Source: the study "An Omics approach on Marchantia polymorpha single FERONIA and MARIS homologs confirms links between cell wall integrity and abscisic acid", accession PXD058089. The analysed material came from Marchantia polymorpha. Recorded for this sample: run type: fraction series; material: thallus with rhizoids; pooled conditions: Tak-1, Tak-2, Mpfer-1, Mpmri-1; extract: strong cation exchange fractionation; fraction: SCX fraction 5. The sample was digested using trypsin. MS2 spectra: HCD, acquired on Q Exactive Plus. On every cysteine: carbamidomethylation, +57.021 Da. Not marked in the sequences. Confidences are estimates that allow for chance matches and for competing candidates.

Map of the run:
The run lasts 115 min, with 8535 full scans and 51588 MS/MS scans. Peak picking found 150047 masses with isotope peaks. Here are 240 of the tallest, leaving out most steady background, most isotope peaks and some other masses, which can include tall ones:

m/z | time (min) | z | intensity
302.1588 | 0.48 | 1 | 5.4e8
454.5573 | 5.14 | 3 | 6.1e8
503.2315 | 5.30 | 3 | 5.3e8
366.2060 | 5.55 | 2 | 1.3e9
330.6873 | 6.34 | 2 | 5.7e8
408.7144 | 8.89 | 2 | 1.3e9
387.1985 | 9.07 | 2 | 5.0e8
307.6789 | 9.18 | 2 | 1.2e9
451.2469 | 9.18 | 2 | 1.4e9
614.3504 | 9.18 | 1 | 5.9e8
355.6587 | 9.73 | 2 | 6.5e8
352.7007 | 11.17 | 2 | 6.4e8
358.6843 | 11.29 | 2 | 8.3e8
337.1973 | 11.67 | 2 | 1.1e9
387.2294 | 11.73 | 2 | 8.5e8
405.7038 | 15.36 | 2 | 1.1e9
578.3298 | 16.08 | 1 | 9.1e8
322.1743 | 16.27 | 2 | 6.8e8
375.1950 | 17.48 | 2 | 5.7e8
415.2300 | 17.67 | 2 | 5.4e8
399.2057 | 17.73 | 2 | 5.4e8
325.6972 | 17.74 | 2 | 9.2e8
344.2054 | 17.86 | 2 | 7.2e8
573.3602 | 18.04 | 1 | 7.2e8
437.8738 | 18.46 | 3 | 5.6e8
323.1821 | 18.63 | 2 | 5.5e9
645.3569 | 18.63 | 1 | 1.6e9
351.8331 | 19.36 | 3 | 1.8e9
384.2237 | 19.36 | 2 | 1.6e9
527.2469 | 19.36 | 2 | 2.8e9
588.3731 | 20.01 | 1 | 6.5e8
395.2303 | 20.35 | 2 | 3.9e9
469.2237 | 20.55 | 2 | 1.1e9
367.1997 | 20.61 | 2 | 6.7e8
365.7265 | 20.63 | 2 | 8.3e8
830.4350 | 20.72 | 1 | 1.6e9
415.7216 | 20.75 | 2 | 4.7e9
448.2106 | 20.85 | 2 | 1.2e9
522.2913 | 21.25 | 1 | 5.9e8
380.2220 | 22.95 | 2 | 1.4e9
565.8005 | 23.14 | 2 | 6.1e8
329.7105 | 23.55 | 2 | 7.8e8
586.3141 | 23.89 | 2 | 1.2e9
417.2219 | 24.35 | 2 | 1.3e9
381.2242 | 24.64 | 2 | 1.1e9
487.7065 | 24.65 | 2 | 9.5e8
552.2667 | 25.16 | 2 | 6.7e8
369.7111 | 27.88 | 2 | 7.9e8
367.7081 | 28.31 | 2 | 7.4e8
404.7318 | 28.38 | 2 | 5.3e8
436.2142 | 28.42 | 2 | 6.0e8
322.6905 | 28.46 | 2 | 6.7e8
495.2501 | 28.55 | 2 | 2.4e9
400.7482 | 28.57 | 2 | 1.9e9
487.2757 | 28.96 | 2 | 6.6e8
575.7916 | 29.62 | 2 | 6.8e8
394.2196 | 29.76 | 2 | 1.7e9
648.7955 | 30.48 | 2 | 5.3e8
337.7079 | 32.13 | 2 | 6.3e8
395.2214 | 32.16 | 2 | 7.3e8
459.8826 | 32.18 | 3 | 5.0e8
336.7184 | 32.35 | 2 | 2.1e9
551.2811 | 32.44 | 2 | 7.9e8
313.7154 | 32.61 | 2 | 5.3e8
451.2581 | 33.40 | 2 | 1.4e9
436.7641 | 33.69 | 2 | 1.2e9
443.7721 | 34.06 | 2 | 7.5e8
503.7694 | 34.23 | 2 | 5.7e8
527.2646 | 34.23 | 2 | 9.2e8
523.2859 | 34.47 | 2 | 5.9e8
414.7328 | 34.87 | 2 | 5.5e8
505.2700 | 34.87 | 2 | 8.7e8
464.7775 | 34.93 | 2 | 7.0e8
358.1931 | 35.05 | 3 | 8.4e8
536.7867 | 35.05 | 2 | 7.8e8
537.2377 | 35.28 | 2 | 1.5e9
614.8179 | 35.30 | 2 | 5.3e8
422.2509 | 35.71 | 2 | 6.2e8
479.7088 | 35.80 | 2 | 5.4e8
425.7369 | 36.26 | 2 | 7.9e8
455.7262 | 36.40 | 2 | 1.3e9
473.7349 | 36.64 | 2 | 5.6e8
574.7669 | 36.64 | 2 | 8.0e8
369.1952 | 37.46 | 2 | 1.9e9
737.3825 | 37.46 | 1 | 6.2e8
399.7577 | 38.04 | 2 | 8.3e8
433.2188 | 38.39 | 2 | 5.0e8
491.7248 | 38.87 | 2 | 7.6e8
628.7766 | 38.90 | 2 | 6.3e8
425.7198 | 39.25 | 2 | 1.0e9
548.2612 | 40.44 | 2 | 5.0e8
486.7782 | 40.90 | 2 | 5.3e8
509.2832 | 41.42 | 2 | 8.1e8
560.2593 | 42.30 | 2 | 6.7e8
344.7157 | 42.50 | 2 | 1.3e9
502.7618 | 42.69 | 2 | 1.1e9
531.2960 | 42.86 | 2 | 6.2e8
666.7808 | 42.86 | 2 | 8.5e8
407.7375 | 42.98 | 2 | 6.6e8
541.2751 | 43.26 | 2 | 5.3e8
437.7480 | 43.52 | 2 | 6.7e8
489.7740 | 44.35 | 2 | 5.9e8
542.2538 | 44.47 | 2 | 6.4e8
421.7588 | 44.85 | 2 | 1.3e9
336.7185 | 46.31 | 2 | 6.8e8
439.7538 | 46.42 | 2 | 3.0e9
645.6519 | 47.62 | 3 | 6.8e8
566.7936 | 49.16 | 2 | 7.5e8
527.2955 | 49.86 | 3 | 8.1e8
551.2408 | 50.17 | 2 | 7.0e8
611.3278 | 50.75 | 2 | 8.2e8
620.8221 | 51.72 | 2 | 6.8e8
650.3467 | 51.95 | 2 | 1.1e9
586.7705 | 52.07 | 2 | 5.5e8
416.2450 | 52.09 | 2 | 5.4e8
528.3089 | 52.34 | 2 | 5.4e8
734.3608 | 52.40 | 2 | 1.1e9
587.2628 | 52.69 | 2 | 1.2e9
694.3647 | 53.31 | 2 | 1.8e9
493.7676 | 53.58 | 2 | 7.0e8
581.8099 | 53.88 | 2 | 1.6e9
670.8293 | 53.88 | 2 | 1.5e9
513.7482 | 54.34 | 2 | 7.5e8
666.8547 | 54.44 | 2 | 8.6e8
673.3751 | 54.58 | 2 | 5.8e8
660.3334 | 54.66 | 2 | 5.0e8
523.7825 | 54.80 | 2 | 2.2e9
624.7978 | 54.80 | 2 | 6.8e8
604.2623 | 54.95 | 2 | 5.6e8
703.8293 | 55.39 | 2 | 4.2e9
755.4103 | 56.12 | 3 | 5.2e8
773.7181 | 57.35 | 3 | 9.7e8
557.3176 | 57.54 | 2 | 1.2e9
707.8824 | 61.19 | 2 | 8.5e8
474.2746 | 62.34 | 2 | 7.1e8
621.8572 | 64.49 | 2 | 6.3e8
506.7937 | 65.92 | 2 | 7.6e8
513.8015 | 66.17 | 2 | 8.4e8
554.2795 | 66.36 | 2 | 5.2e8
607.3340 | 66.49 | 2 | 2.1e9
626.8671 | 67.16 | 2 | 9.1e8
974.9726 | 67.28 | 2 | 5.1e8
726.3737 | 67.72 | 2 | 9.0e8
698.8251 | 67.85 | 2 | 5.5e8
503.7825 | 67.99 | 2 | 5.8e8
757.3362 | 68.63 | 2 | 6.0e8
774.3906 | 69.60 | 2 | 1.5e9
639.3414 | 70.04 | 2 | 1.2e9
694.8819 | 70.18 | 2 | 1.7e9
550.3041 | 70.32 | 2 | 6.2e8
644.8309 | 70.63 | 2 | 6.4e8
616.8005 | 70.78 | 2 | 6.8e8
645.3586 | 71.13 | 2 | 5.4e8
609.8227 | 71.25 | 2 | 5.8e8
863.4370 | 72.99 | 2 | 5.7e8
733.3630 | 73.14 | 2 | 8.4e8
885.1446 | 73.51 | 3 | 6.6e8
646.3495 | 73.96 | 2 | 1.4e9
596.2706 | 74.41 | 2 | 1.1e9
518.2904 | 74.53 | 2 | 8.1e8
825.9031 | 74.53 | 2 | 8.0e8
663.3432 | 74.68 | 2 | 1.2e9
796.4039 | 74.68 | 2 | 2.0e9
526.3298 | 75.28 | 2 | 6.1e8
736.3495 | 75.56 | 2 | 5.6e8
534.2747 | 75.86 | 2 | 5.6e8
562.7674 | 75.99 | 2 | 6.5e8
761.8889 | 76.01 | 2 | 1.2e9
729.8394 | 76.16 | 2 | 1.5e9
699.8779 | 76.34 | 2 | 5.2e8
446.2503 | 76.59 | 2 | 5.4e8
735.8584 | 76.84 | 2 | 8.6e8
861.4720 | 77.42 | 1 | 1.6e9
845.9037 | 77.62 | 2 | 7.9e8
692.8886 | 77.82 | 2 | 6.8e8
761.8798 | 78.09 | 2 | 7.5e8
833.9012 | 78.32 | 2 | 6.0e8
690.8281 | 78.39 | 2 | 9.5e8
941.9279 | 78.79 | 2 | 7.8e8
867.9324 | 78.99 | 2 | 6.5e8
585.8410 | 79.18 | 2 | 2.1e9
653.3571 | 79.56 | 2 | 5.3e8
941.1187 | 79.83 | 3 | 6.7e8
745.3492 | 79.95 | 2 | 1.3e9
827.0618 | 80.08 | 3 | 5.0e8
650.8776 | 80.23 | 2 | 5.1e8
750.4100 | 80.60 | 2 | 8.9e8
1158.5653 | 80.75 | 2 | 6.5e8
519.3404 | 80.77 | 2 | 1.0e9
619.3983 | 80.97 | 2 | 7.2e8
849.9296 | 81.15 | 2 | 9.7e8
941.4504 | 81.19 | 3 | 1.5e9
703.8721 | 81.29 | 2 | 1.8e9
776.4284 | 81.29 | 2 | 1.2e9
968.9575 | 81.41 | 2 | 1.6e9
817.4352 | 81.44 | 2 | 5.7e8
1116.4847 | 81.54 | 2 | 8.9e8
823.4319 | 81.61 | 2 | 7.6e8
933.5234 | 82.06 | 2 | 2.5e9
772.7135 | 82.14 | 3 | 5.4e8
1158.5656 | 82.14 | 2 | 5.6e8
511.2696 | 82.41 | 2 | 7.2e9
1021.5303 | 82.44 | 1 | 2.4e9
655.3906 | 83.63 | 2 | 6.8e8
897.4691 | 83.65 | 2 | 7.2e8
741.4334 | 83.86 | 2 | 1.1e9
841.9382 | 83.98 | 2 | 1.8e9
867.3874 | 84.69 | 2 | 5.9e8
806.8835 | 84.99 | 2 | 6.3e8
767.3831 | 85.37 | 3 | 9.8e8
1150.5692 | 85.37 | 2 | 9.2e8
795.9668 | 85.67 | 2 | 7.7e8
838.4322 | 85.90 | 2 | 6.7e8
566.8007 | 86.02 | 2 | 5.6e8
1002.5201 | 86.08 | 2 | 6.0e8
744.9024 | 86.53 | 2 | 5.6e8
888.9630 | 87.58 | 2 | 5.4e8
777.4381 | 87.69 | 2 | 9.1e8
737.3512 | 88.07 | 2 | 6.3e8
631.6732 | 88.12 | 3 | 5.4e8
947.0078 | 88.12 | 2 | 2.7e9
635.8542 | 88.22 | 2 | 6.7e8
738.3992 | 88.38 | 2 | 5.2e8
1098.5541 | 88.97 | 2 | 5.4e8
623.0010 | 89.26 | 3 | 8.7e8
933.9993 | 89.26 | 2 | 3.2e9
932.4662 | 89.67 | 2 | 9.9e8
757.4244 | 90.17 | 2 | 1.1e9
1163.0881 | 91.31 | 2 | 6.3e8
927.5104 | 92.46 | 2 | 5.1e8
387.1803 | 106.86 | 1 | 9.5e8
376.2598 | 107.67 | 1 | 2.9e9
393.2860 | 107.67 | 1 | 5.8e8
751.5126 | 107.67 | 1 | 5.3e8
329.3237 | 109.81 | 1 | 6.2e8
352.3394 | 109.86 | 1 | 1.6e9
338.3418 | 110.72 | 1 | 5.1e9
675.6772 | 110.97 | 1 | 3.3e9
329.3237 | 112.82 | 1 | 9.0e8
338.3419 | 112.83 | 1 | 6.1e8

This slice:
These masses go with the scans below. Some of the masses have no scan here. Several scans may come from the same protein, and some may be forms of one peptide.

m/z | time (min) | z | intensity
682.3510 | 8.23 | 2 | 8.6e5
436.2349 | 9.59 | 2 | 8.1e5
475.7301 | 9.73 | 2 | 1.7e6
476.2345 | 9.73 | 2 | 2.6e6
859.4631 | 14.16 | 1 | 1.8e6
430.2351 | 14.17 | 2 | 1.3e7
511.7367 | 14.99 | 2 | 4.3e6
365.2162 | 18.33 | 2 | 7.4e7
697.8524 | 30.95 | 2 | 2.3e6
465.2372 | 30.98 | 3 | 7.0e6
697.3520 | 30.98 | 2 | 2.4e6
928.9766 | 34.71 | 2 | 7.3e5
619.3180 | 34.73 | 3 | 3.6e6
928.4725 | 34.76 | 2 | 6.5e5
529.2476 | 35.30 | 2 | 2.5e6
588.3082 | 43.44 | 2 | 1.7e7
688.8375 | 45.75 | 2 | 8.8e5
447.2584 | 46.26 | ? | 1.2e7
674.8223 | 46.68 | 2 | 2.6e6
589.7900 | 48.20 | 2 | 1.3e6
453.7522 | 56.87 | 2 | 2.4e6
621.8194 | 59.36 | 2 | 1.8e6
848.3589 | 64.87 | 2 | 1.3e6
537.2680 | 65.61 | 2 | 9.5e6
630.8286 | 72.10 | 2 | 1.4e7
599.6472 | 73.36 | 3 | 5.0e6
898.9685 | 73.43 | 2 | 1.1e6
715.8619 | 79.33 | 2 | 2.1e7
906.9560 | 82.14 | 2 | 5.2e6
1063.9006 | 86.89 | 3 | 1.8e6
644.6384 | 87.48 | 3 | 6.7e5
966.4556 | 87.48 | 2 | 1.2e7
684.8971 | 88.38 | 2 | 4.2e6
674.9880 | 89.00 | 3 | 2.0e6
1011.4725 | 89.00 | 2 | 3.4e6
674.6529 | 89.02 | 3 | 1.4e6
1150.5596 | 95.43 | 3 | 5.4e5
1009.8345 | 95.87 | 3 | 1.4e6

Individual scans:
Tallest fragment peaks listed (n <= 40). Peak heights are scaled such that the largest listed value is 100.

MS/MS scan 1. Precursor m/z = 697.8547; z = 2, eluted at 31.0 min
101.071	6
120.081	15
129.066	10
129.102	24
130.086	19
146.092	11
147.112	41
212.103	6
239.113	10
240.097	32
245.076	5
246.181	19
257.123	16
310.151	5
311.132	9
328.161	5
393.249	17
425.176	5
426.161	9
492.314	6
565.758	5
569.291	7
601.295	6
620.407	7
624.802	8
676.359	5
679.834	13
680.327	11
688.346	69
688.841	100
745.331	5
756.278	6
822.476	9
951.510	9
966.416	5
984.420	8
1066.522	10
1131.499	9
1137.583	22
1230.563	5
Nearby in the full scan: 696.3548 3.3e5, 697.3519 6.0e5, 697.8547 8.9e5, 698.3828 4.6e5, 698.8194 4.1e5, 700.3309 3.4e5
Annotated peaks:
a1 101.071
immonium F 120.081
y1-H2O 129.102
y1-NH3 130.086
y1 147.112
b2-H2O 239.113
b2-NH3 240.097
DE internal 245.076
y2 246.181
b2 257.123
b3-H2O 310.151
b3-NH3 311.132
b3 328.161
y3 393.249
b4-H2O 425.176
b4-NH3 426.161
y4 492.314
b10-H2O^2 565.758
y10^2 569.291
y5 620.407
y11-NH3^2 624.802
prec-H2O^2 688.346
prec-NH3^2 688.841
b7-H2O 756.278
y7 822.476
y8 951.510
b9-NH3 984.420
b10-NH3 1131.499
y10 1137.583
b11-NH3 1230.563
Sequence: QQADESDKVFVK via the M+1 peak, near certain

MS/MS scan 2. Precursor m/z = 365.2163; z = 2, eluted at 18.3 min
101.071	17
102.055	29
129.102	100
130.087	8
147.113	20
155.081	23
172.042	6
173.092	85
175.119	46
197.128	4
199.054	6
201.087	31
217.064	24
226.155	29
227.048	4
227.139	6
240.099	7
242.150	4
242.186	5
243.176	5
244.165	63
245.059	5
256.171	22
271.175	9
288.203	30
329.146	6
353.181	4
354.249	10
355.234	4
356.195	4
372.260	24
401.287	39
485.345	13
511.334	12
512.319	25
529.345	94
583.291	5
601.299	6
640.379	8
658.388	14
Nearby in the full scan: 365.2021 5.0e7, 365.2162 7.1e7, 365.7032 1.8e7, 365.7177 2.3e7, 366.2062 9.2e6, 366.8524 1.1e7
Annotated peaks:
a1 102.055
a2 173.092
y1 175.119
b2 201.087
AGI internal 242.150
y2-NH3 271.175
y2 288.203
b4 329.146
AGII internal 355.234
y3 401.287
y5-NH3 512.319
y5 529.345
Sequence: EAAGIIR, long shot; alternatively AEAGIIR, long shot

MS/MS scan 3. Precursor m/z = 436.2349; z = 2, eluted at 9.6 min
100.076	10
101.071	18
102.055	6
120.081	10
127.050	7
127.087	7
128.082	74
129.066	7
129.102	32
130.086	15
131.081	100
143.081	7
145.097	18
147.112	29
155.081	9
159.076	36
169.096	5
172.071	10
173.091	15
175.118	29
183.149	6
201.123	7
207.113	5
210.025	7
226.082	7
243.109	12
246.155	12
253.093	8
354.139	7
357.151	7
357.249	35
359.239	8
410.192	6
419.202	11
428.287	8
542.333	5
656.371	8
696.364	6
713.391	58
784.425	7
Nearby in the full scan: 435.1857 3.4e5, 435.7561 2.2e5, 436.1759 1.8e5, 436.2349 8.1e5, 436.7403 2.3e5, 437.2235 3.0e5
Annotated peaks:
AG-CO internal 101.071
AG internal 129.066
y1-H2O 129.102
y1-NH3 130.086
a2 131.081
y1 147.112
b2 159.076
AP internal 169.096
GN internal 172.071
AGN internal 243.109
AGNN internal 357.151
y3 357.249
y4 428.287
y5 542.333
y6 656.371
y7-NH3 696.364
y7 713.391
y8 784.425
Sequence: SAGNNAPIK, near certain

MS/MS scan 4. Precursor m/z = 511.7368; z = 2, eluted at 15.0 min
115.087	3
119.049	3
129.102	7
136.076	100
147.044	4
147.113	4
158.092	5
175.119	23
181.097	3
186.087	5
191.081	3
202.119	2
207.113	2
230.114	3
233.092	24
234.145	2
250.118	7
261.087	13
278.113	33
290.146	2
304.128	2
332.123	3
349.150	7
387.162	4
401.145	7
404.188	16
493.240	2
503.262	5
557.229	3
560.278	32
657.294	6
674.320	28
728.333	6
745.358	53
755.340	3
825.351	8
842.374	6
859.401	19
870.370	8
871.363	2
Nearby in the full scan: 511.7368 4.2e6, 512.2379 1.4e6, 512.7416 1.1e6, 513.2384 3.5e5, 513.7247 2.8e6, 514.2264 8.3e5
Annotated peaks:
immonium Y 136.076
y1-NH3 158.092
y1 175.119
NA internal 186.087
a2 250.118
b2-NH3 261.087
b2 278.113
y2 290.146
b3-NH3 332.123
b3 349.150
y3-NH3 387.162
y3 404.188
y4 503.262
y5 560.278
y6-NH3 657.294
y6 674.320
y7-NH3 728.333
y7 745.358
y8-NH3 842.374
y8 859.401
Sequence: YNANGVNDR, near certain

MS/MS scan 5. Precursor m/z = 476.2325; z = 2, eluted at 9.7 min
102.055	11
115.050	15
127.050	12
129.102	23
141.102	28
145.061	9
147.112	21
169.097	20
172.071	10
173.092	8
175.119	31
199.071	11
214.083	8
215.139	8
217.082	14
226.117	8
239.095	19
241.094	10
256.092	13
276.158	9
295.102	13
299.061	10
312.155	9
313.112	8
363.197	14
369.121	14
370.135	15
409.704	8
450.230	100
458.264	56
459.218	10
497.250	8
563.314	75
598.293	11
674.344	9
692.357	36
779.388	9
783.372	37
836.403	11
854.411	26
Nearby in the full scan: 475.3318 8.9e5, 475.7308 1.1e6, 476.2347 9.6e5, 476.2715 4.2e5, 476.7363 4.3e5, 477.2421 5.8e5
Annotated peaks:
immonium E 102.055
b2 115.050
GS-H2O internal 127.050
GS internal 145.061
b3 172.071
y1 175.119
SE-H2O internal 199.071
SE internal 217.082
b4-H2O 241.094
y3 363.197
b5-H2O 370.135
y8-H2O^2 409.704
y4 450.230
y5 563.314
y6-H2O 674.344
y6 692.357
y7 779.388
y8 836.403
Sequence: GGGSEISSTR via the M+1 peak, near certain

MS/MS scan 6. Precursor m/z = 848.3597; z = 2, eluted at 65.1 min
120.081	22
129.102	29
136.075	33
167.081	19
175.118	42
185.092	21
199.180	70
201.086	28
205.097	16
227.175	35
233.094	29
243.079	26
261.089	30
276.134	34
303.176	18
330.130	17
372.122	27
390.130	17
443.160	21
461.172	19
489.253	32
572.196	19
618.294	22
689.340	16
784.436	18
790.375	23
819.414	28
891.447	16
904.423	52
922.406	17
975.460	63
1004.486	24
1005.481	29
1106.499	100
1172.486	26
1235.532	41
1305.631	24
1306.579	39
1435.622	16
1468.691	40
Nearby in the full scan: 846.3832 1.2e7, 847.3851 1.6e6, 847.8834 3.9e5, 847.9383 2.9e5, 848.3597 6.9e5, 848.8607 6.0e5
Annotated peaks:
y1 175.118
EA internal 201.086
a2 233.094
b2-H2O 243.079
b2 261.089
y2 303.176
EAE internal 330.130
b3-H2O 372.122
b3 390.130
b4-H2O 443.160
b4 461.172
y3 489.253
b5-H2O 572.196
y4 618.294
y5 689.340
y6 790.375
y7 904.423
y8 975.460
y9 1106.499
y10 1235.532
y11 1306.579
y12 1435.622
Sequence: EMEAEMANTAEWQR, near certain

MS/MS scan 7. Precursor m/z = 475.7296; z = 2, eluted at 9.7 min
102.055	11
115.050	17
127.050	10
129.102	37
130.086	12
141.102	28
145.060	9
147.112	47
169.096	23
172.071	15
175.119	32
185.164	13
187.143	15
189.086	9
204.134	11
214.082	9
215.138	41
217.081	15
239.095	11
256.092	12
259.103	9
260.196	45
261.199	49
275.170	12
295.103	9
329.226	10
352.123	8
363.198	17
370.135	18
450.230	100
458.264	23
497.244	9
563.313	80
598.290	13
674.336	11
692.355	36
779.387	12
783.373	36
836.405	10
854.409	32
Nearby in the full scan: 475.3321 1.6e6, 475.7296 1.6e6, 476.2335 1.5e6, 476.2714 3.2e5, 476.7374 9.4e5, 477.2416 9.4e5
Annotated peaks:
immonium E 102.055
b2 115.050
b3 172.071
y1 175.119
b4 259.103
y3 363.198
b5-H2O 370.135
y4 450.230
y5 563.313
y6 692.355
y7 779.387
y8 836.405
Sequence: GGGSEISSTR, near certain

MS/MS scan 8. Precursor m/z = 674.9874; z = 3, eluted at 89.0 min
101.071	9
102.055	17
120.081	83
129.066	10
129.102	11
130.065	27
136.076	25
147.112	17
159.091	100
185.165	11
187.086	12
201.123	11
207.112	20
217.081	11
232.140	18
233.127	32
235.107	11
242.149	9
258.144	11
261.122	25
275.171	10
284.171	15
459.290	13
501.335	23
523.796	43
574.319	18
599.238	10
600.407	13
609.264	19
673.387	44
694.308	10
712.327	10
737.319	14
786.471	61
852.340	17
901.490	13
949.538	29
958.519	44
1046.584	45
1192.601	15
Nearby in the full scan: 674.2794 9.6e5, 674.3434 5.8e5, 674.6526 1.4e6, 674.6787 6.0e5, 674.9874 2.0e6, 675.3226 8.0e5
Annotated peaks:
immonium Q 101.071
immonium E 102.055
y1-H2O 129.102
immonium Y 136.076
y1 147.112
immonium W 159.091
b2 217.081
PY-CO internal 233.127
LQ internal 242.149
y2-NH3 258.144
PY internal 261.122
y2 275.171
y4 459.290
y9^2 523.796
y5 574.319
y6 673.387
y7 786.471
y8 949.538
y9 1046.584
Sequence: TDDNNETWPYLVDALQK via the M+1 peak, near certain

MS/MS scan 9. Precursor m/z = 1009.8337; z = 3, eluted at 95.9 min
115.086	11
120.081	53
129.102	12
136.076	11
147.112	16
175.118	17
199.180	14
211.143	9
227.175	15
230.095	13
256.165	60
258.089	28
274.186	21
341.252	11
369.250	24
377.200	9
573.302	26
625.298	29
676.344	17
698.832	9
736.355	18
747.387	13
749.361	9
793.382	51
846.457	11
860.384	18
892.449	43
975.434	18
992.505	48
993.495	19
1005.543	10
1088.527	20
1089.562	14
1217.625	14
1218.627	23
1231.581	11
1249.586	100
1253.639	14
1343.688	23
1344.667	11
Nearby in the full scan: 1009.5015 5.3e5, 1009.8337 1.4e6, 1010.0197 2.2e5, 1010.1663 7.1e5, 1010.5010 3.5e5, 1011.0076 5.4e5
Annotated peaks: no ion series assigned
Sequence: no reliable match

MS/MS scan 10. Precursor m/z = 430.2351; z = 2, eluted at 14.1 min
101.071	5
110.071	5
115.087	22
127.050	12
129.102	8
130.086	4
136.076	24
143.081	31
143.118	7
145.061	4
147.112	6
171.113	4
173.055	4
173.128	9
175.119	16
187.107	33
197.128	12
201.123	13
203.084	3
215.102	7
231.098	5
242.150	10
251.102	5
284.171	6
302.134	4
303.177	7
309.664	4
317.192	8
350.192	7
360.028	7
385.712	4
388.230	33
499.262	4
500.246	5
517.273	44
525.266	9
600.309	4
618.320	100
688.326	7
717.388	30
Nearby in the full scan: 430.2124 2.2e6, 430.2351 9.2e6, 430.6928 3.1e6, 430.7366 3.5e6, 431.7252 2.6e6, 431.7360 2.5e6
Annotated peaks:
a2 115.087
b2 143.081
AV-CO internal 143.118
AV internal 171.113
VT-CO internal 173.128
y1 175.119
VT internal 201.123
TE internal 231.098
b3 242.150
TEA internal 302.134
y6^2 309.664
y3 317.192
y7-H2O^2 350.192
y8-H2O^2 385.712
y4 388.230
y5-H2O 499.262
y5-NH3 500.246
y5 517.273
b6-H2O 525.266
y6-H2O 600.309
y6 618.320
y7 717.388
Sequence: AAVTEAAAR, near certain

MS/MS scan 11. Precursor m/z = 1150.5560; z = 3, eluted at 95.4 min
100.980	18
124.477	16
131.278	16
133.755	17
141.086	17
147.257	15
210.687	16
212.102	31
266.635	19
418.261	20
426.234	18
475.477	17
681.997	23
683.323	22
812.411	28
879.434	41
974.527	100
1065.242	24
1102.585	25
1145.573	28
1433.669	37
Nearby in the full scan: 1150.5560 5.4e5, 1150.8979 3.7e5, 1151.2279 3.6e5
Annotated peaks:
PN internal 212.102
y4 418.261
PLSQ internal 426.234
b7 812.411
y17^2 879.434
y9 974.527
y11 1102.585
b10 1145.573
y14 1433.669
Sequence: EIVENNLIGYMTNEAPNIDTDGAPLSQMALSK via the M+1 peak, long shot; alternatively EIVENNLIGYMTN(+0.98)EAPNIDTDGAPLSQMALSK, long shot

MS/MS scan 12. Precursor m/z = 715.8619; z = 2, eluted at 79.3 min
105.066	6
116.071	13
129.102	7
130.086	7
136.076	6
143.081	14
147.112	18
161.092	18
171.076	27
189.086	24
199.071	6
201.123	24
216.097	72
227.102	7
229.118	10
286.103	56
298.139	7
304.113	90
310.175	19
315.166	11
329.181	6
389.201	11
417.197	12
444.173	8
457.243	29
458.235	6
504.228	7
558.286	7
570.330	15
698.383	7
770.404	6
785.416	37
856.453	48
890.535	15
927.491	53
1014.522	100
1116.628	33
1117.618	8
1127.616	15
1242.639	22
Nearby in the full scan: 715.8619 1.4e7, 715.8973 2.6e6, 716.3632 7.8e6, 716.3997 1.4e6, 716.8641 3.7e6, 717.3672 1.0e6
Annotated peaks:
y1-H2O 129.102
y1-NH3 130.086
immonium Y 136.076
AA internal 143.081
y1 147.112
a2 161.092
b2-H2O 171.076
b2 189.086
LS internal 201.123
SQ internal 216.097
DL internal 229.118
b3-H2O 286.103
b3 304.113
y2 310.175
SQL internal 329.181
a4 389.201
b4 417.197
y3 457.243
b5 504.228
y4 570.330
y5 698.383
y6 785.416
y7 856.453
y8 927.491
y9 1014.522
y10 1127.616
y11 1242.639
Sequence: STDLSAASQLFYK, near certain

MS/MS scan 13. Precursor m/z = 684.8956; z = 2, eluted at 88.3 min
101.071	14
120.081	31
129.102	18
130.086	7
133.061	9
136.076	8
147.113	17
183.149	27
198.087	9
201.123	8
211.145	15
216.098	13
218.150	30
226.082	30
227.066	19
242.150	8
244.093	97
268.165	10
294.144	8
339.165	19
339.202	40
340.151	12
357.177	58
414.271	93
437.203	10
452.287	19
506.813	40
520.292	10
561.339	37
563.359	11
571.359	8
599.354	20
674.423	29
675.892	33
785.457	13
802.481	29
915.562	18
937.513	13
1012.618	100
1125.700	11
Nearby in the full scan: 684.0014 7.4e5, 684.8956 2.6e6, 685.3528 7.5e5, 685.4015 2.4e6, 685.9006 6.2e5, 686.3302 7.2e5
Annotated peaks:
a1 101.071
immonium F 120.081
y1-H2O 129.102
y1-NH3 130.086
y1 147.113
LP-CO internal 183.149
y2-NH3 201.123
LP internal 211.145
a2 216.098
y2 218.150
b2-H2O 226.082
b2-NH3 227.066
LQ internal 242.150
b2 244.093
PVA internal 268.165
b3-H2O 339.165
PLQ internal 339.202
b3-NH3 340.151
b3 357.177
y4 414.271
b4-NH3 437.203
LPLQ internal 452.287
y9^2 506.813
y5 561.339
y10^2 563.359
PLQLF internal 599.354
y6 674.423
prec-H2O^2 675.892
y7-NH3 785.457
y7 802.481
y8 915.562
b8-H2O 937.513
y9 1012.618
y10 1125.700
Sequence: QDLPLQLFPVAK, near certain

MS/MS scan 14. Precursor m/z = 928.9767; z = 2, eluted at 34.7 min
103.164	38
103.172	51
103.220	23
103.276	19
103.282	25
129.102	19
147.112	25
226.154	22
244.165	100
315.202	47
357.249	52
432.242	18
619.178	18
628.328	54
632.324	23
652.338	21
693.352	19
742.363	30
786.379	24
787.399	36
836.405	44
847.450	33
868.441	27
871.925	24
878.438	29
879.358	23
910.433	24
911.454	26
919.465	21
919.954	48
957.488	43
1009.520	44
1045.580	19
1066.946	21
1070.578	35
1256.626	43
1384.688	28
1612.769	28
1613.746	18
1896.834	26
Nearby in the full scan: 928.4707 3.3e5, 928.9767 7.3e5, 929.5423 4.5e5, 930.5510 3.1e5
Annotated peaks:
y1-H2O 129.102
y1 147.112
y2-H2O 226.154
y2 244.165
y3 315.202
y6 628.328
y7 742.363
y16^2 836.405
y17^2 871.925
prec-H2O^2 919.465
prec-NH3^2 919.954
y9 957.488
y10 1070.578
y12 1256.626
y13 1384.688
b16 1612.769
Sequence: LAGTEQGELSKNPSEAPK via the M+1 peak, near certain

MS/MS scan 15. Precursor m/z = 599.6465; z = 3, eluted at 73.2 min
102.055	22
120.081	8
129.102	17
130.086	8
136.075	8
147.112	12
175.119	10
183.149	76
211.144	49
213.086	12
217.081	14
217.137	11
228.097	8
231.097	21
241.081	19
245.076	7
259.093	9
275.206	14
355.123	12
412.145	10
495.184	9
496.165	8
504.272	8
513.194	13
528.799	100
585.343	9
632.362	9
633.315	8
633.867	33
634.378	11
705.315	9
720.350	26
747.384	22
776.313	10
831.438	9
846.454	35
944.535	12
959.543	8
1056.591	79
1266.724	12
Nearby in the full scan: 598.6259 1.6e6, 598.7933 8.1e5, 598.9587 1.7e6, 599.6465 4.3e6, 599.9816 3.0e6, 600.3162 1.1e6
Annotated peaks:
a1 102.055
y1-H2O 129.102
y1-NH3 130.086
y1 147.112
PL-CO internal 183.149
PL internal 211.144
DE-CO internal 217.081
a2 231.097
b2-H2O 241.081
DE internal 245.076
b2 259.093
y2 275.206
b3-H2O 355.123
b4-H2O 412.145
b5-H2O 513.194
y9^2 528.799
y10^2 585.343
y5 632.362
y11^2 633.867
y6 747.384
y7 846.454
y8 959.543
y9 1056.591
y11 1266.724
Sequence: EENGTPLPIVDEVEKK, near certain

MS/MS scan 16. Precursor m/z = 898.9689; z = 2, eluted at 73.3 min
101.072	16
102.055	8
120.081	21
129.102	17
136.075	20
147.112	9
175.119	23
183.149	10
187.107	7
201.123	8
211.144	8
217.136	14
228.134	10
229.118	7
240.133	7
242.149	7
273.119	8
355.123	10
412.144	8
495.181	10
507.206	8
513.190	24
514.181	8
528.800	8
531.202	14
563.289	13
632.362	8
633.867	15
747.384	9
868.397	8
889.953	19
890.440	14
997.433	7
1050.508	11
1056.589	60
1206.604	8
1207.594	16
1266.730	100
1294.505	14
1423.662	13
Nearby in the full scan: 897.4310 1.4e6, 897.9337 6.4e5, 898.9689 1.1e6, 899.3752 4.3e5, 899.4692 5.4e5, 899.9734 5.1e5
Same neutral mass as scan 15, at another charge and at about the same time. Recurring here: scan 15's y1, y5, y6, y9, y9^2, y11 and y11^2.
Annotated peaks:
a1 102.055
y1-H2O 129.102
y1 147.112
PL-CO internal 183.149
EV-CO internal 201.123
PL internal 211.144
EV internal 229.118
NGT internal 273.119
b3-H2O 355.123
b4-H2O 412.144
b5-H2O 513.190
b5-NH3 514.181
y9^2 528.800
b5 531.202
y5 632.362
y11^2 633.867
y6 747.384
prec-H2O^2 889.953
y9 1056.589
y11 1266.730
Sequence: EENGTPLPIVDEVEKK, very likely

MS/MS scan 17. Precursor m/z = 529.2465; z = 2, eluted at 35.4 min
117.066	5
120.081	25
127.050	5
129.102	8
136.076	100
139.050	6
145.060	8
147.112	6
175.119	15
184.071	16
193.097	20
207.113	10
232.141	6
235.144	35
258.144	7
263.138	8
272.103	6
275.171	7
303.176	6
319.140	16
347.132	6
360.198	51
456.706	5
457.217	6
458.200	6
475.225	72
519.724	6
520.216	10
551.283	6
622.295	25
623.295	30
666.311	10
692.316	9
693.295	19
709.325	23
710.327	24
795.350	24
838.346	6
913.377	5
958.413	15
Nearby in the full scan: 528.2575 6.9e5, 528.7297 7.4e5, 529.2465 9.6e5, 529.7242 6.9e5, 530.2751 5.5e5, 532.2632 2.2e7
Annotated peaks:
immonium F 120.081
y1-H2O 129.102
immonium Y 136.076
y1 147.112
a2 235.144
y2-NH3 258.144
b2 263.138
y2 275.171
y4 551.283
y5 666.311
y6 795.350
y7 958.413
Sequence: VYEDFEQK, near certain

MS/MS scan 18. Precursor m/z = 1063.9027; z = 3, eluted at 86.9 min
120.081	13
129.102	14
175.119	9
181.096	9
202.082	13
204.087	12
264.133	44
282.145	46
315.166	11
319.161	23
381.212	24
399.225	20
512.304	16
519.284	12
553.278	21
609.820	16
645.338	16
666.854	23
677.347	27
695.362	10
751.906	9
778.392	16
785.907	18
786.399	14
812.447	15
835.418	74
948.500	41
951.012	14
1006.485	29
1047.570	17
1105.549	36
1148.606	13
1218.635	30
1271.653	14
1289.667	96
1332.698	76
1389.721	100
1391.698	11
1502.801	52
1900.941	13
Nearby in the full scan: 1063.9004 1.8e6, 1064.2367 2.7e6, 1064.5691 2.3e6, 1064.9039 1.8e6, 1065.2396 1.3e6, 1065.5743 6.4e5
Annotated peaks:
y1-H2O 129.102
b2 202.082
b3 315.166
y3 319.161
PTTV internal 399.225
PTTVI internal 512.304
b10^2 553.278
b11^2 609.820
b12^2 645.338
y14^2 666.854
y7 677.347
y15^2 695.362
y16^2 751.906
y8 778.392
b15-H2O^2 785.907
b15-NH3^2 786.399
y9 835.418
y10 948.500
y20^2 951.012
b9 1006.485
y11 1047.570
b10 1105.549
y12 1148.606
b11 1218.635
b12-H2O 1271.653
b12 1289.667
y14 1332.698
y15 1389.721
y16 1502.801
Sequence: SNIYKEDGVVLAPTTVIGPSTVLGTGTSIGDK, near certain

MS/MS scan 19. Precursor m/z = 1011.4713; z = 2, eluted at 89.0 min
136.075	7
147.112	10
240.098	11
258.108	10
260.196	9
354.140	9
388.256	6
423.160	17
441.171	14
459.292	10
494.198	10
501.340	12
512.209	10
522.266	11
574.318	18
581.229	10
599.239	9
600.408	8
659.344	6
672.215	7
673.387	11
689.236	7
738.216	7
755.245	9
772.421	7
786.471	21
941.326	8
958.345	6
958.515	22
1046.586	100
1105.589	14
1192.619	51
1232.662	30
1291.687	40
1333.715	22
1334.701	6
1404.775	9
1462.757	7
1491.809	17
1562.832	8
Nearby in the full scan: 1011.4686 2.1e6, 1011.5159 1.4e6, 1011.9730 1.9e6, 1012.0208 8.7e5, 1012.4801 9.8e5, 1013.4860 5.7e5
Annotated peaks:
immonium Y 136.075
y1 147.112
y3 388.256
y4 459.292
y5 574.318
b6-NH3 672.215
y6 673.387
b6 689.236
y7 786.471
b8-H2O 958.345
y9 1046.586
y10 1232.662
y11 1333.715
y12 1462.757
Sequence: TDDNNETWPYLVDALQK, very likely
Further peaks fit a co-eluting peptide: EQNSASIVSFGDGEVGAILK, charge 2, m/z 1011.02; its peaks: b2 258.108, y2 260.196, y5 501.340, y6 600.408, y10 958.515, y11 1105.589, y12 1192.619, y13 1291.687, y14 1404.775, y15 1491.809, y16 1562.832

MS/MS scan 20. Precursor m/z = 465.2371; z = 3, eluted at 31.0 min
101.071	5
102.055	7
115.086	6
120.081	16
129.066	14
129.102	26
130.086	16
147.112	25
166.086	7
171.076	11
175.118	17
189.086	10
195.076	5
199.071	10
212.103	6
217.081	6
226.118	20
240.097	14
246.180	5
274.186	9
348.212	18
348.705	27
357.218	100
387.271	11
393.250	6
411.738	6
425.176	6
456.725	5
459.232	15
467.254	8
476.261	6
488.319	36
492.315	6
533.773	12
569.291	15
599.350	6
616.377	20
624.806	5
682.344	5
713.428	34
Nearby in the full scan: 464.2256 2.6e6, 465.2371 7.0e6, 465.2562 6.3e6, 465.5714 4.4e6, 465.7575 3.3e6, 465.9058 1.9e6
Annotated peaks:
a1 101.071
immonium E 102.055
immonium F 120.081
y1-H2O 129.102
y1-NH3 130.086
y1 147.112
b2-NH3 240.097
y2 246.180
y3 393.250
y7^2 411.738
b4-H2O 425.176
prec-H2O^3 459.232
y8-H2O^2 467.254
y8^2 476.261
y4 492.315
y9^2 533.773
y10^2 569.291
y11-NH3^2 624.806
Sequence: QQADESDKVFVK, near certain
Further peaks fit a co-eluting peptide: ESPQTLVR, charge 2, m/z 465.26; its peaks: y1 175.118, b2 217.081, y2 274.186, y3 387.271, y4 488.319, y5 616.377, y6 713.428

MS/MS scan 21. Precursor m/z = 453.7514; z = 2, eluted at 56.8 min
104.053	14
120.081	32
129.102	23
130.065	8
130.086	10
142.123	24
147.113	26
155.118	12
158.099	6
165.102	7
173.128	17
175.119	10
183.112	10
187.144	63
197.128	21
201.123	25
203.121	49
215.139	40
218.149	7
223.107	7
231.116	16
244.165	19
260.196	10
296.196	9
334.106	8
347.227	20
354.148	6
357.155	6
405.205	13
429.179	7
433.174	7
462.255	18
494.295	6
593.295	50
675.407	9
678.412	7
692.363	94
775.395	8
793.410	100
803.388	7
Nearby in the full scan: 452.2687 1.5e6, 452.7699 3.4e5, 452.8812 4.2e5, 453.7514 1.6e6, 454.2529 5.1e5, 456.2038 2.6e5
Annotated peaks:
immonium M 104.053
y1-H2O 129.102
y1-NH3 130.086
y1 147.113
TV-CO internal 173.128
TV-H2O internal 183.112
a2 187.144
b2-H2O 197.128
TV internal 201.123
VM-CO internal 203.121
b2 215.139
VM internal 231.116
y2 260.196
b3-H2O 296.196
MDS internal 334.106
y3 347.227
VMDS internal 433.174
y4 462.255
y5 593.295
y6 692.363
y7-H2O 775.395
y7 793.410
Sequence: ITVMDSLK, near certain

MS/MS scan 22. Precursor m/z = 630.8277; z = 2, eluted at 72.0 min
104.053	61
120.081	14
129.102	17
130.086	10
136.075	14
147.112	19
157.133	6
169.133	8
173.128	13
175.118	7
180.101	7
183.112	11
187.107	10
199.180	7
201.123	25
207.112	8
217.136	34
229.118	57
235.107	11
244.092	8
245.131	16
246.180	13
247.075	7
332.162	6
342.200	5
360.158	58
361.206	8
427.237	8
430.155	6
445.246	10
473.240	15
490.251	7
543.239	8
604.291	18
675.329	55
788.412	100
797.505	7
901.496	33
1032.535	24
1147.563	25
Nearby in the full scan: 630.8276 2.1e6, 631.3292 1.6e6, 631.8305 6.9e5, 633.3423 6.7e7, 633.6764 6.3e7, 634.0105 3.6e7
Annotated peaks:
immonium M 104.053
y1-H2O 129.102
y1-NH3 130.086
y1 147.112
a2 201.123
MI-CO internal 217.136
b2 229.118
NE internal 244.092
MI internal 245.131
y2 246.180
DM internal 247.075
a3 332.162
b3 360.158
y3 361.206
ANED internal 430.155
a4 445.246
b4 473.240
y4 490.251
y5 604.291
y6 675.329
y7 788.412
y8 901.496
y9 1032.535
y10 1147.563
Sequence: IDMILANEDVK, near certain

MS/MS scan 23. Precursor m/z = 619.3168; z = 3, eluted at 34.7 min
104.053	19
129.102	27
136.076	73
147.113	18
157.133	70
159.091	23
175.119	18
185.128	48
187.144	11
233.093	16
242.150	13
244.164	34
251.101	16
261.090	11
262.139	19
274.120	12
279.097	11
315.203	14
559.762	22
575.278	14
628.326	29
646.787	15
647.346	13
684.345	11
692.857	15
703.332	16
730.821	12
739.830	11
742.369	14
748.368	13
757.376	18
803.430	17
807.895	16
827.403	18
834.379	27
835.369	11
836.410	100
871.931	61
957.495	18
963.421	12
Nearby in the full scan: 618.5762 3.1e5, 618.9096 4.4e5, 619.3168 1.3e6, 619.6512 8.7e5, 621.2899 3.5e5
Annotated peaks:
y1-H2O 129.102
y1 147.113
a2 157.133
b2 185.128
b3 242.150
y2 244.164
y3 315.203
y6 628.326
y13-NH3^2 684.345
y13^2 692.857
y7 742.369
y14-H2O^2 748.368
y14^2 757.376
y15^2 807.895
y16-H2O^2 827.403
y16^2 836.410
y17^2 871.931
y9 957.495
Sequence: LAGTEQGELSKNPSEAPK, near certain

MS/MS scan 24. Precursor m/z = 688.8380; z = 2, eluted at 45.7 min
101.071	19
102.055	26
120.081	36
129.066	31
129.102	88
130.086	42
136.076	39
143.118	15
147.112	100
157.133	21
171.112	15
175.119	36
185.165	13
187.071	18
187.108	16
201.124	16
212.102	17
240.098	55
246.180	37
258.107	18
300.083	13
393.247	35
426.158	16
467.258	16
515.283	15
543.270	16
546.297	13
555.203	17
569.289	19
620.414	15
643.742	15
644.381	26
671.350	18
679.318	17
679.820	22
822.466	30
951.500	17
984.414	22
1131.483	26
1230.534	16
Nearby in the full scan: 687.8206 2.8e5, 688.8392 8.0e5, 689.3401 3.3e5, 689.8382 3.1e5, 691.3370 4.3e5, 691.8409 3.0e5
Against scan 20, this peptide measures about 17.03 Da lighter. Recurring here: that scan's y1, y2, y3 and y10^2.
Annotated peaks:
immonium Q 101.071
immonium E 102.055
immonium F 120.081
y1-H2O 129.102
y1-NH3 130.086
y1 147.112
AD internal 187.071
a2 212.102
b2 240.098
y2 246.180
y3 393.247
b4 426.158
y8-H2O^2 467.258
b5 555.203
y10^2 569.289
y5 620.414
prec-H2O^2 679.820
y7 822.466
y8 951.500
b9 984.414
b10 1131.483
b11 1230.534
Sequence: (-17.03)-QQADESDKVFVK, near certain

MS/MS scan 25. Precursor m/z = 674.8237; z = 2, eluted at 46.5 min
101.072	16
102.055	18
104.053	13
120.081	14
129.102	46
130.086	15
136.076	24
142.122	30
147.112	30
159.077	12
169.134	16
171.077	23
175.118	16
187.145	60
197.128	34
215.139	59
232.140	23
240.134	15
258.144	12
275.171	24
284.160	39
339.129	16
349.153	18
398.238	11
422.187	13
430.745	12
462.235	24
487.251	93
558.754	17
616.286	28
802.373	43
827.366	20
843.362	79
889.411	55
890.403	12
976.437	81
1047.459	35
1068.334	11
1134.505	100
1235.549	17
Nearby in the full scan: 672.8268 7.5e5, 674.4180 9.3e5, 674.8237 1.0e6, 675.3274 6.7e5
Annotated peaks:
immonium E 102.055
y1-H2O 129.102
y1-NH3 130.086
y1 147.112
SA internal 159.077
a2 187.145
b2-H2O 197.128
b2 215.139
y3-NH3 258.144
y3 275.171
b3-H2O 284.160
y5 487.251
y11-H2O^2 558.754
y6 616.286
y7 802.373
y8 889.411
y9 976.437
y11 1134.505
y12 1235.549
Sequence: LTSASSWEPDGAK, near certain

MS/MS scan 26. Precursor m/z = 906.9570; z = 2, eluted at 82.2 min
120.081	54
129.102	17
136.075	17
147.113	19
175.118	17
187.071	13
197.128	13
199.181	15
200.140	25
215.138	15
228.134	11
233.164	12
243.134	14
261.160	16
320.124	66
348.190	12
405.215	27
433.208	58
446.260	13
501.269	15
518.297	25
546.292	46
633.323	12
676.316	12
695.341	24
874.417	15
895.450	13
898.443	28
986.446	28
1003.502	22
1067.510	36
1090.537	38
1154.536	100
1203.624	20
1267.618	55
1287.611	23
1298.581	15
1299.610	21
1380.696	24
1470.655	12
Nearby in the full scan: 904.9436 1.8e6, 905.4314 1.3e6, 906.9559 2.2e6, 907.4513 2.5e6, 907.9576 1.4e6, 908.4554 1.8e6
Annotated peaks:
immonium F 120.081
y1-H2O 129.102
y1 147.113
FI-CO internal 233.164
FI internal 261.160
b3 320.124
a4 405.215
b4 433.208
a5 518.297
b5 546.292
y6 695.341
y8 895.450
prec-NH3^2 898.443
y10-CH4SO 1003.502
y10 1067.510
y11-CH4SO 1090.537
y11 1154.536
y12-CH4SO 1203.624
y12 1267.618
y13 1380.696
Sequence: GDFILISGDTVSNM(+15.99)SLK, near certain

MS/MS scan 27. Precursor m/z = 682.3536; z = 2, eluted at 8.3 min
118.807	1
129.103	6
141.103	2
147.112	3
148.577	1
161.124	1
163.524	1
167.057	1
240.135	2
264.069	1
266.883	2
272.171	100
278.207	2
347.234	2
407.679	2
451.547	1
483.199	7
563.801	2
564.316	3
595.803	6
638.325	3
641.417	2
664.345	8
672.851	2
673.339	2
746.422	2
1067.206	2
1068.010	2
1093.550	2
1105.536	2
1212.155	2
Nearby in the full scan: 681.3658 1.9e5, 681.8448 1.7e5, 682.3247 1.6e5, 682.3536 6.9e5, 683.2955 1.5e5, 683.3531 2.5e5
Annotated peaks: no ion series assigned
Sequence: unidentified

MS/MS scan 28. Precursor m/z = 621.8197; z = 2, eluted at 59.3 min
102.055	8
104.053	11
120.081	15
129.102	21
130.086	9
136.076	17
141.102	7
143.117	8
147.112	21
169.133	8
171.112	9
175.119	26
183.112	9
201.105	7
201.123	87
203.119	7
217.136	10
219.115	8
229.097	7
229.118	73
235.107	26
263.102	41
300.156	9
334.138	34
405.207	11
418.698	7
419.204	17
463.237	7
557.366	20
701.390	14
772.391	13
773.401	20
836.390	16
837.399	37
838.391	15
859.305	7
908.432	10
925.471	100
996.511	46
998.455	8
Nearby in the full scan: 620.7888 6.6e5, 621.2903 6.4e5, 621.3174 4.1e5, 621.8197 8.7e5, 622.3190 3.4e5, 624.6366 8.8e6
Annotated peaks: no ion series assigned
Sequence: no confident match

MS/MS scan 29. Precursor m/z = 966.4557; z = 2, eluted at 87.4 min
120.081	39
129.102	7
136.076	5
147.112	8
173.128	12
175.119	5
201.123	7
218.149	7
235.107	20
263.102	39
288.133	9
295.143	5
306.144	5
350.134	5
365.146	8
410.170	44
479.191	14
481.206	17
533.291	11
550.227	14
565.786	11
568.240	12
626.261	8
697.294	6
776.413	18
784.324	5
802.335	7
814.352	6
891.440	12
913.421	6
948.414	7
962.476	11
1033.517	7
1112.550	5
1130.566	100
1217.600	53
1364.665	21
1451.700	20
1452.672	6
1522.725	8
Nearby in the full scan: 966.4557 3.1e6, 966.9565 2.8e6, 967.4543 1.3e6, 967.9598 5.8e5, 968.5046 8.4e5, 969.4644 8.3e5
Annotated peaks:
immonium F 120.081
y1-H2O 129.102
y1 147.112
y2-NH3 201.123
y2 218.149
a2 235.107
b2 263.102
FAS-H2O internal 288.133
FF internal 295.143
FAS internal 306.144
b3 410.170
b4 481.206
y5 533.291
b5-H2O 550.227
y12^2 565.786
b5 568.240
b6-H2O 697.294
y8 776.413
b7-H2O 784.324
b7 802.335
y9 891.440
y10 962.476
y11 1033.517
y12-H2O 1112.550
y12 1130.566
y13 1217.600
y14 1364.665
y15 1451.700
y16 1522.725
Sequence: DFFASFSPAADGSVTDVAK, near certain

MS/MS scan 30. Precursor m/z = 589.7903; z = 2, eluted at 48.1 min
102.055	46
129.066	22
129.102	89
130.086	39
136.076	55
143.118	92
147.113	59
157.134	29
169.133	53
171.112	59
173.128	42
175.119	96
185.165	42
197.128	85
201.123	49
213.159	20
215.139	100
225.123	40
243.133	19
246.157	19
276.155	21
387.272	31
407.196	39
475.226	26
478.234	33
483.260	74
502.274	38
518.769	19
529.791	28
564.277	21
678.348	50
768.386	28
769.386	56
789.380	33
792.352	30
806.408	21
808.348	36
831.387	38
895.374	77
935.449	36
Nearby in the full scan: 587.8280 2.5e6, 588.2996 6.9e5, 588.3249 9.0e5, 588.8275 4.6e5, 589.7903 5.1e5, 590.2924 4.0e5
Annotated peaks:
immonium E 102.055
y1-H2O 129.102
y1-NH3 130.086
a2 143.118
y1 147.113
b2 171.112
y5 564.277
y7 808.348
y8-CH4SO 831.387
y8 895.374
Sequence: GLLSDEVM(+15.99)GNK, very likely
Further peaks fit a co-eluting peptide: ELEQSLAMEK, charge 2, m/z 589.29; its peaks: b2 243.133, y2 276.155, y3 407.196, y4 478.234, y6 678.348, y7 806.408, y8 935.449

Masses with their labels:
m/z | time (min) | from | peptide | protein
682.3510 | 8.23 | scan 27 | unlabelled | -
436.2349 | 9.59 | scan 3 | SAGNNAPIK | XS domain-containing protein (A0A176VZC0)
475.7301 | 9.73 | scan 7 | GGGSEISSTR | Protein translocase subunit SecA (A0A176W7D1)
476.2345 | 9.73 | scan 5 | GGGSEISSTR via the M+1 peak | Protein translocase subunit SecA (A0A176W7D1)
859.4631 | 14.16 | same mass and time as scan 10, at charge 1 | AAVTEAAAR | Uncharacterized protein (A0A176WDG1)
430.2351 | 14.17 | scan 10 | AAVTEAAAR | Uncharacterized protein (A0A176WDG1)
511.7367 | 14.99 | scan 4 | YNANGVNDR | Phosphate-induced protein 1 (A0A176WJN8)
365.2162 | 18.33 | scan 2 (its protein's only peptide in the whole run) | EAAGIIR (only a guess) | Smr domain-containing protein (A0A176WU84), if the peptide is right (rests on one peptide)
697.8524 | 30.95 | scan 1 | QQADESDKVFVK via the M+1 peak | Translation initiation factor eIF2B subunit epsilon (A0AAF6BSK2)
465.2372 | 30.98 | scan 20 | QQADESDKVFVK | Translation initiation factor eIF2B subunit epsilon (A0AAF6BSK2)
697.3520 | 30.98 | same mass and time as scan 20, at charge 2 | QQADESDKVFVK | Translation initiation factor eIF2B subunit epsilon (A0AAF6BSK2)
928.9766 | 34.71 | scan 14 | LAGTEQGELSKNPSEAPK via the M+1 peak | XS domain-containing protein (A0A176VZC0)
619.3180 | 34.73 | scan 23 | LAGTEQGELSKNPSEAPK | XS domain-containing protein (A0A176VZC0)
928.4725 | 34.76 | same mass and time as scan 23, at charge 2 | LAGTEQGELSKNPSEAPK | XS domain-containing protein (A0A176VZC0)
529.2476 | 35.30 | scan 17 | VYEDFEQK | XS domain-containing protein (A0A176VZC0)
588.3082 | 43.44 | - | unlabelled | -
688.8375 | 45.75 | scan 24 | (-17.03)-QQADESDKVFVK | Translation initiation factor eIF2B subunit epsilon (A0AAF6BSK2)
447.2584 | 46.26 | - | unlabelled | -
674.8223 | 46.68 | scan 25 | LTSASSWEPDGAK | XS domain-containing protein (A0A176VZC0)
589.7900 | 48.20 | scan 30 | GLLSDEVM(+15.99)GNK | Translation initiation factor eIF2B subunit epsilon (A0AAF6BSK2)
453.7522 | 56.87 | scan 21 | ITVMDSLK | XS domain-containing protein (A0A176VZC0)
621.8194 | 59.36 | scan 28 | unlabelled | -
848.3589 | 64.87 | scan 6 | EMEAEMANTAEWQR | RING-type E3 ubiquitin transferase (A0AAF6BMB9)
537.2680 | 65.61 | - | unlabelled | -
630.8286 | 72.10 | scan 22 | IDMILANEDVK | RING-type E3 ubiquitin transferase (A0AAF6BMB9)
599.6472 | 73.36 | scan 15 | EENGTPLPIVDEVEKK | Uncharacterized protein (A0A176WDG1)
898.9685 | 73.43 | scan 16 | EENGTPLPIVDEVEKK | Uncharacterized protein (A0A176WDG1)
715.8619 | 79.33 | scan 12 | STDLSAASQLFYK | Uncharacterized protein (A0AAF6BFZ8)
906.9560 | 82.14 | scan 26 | GDFILISGDTVSNM(+15.99)SLK | Translation initiation factor eIF2B subunit epsilon (A0AAF6BSK2)
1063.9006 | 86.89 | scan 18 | SNIYKEDGVVLAPTTVIGPSTVLGTGTSIGDK | Translation initiation factor eIF2B subunit epsilon (A0AAF6BSK2)
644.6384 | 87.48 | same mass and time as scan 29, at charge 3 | DFFASFSPAADGSVTDVAK | Phosphate-induced protein 1 (A0A176WJN8)
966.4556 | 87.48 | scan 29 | DFFASFSPAADGSVTDVAK | Phosphate-induced protein 1 (A0A176WJN8)
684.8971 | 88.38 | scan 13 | QDLPLQLFPVAK | Protein translocase subunit SecA (A0A176W7D1)
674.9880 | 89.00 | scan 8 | TDDNNETWPYLVDALQK via the M+1 peak | Uncharacterized protein (A0AAF6BFZ8)
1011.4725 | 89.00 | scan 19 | TDDNNETWPYLVDALQK | Uncharacterized protein (A0AAF6BFZ8)
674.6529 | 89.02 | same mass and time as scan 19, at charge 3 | TDDNNETWPYLVDALQK | Uncharacterized protein (A0AAF6BFZ8)
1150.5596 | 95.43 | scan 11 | EIVENNLIGYMTNEAPNIDTDGAPLSQMALSK via the M+1 peak (only a guess) | Protein translocase subunit SecA (A0A176W7D1), if the peptide is right
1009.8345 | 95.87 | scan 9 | unlabelled | -

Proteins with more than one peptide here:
- Scans 1, 18, 20, 24, 26 and 30: 4 peptides of Translation initiation factor eIF2B subunit epsilon (Mp_6g16030, A0AAF6BSK2). These scans cover residues 123-139, 266-276, 329-360 and 711-722 of its 745 residues.
- Scans 3, 14, 17, 21, 23 and 25: 5 peptides of XS domain-containing protein (AXG93_4368s1930, A0A176VZC0). These scans cover residues 24-41, 238-250, 402-410, 899-906 and 997-1004 of its 1013 residues.
- Scans 4 and 29: 2 peptides of Phosphate-induced protein 1 (AXG93_2374s1090, A0A176WJN8). These scans cover residues 89-107 and 307-315 of its 375 residues.
- Scans 5, 7 and 13: 2 peptides of Protein translocase subunit SecA (AXG93_2175s1140, A0A176W7D1). These scans cover residues 505-516 and 701-710 of its 1103 residues. Scan 11 may belong here too.
- Scans 6 and 22: 2 peptides of RING-type E3 ubiquitin transferase (Mp_6g01260, A0AAF6BMB9). These scans cover residues 772-785 and 807-817 of its 1027 residues.
- Scans 8, 12 and 19: 2 peptides of Uncharacterized protein (Mp_5g07670, A0AAF6BFZ8). These scans cover residues 115-131 and 176-188 of its 200 residues.
- Scans 10, 15 and 16: 2 peptides of Uncharacterized protein (AXG93_2508s1210, A0A176WDG1). These scans cover residues 232-247 and 346-354 of its 375 residues.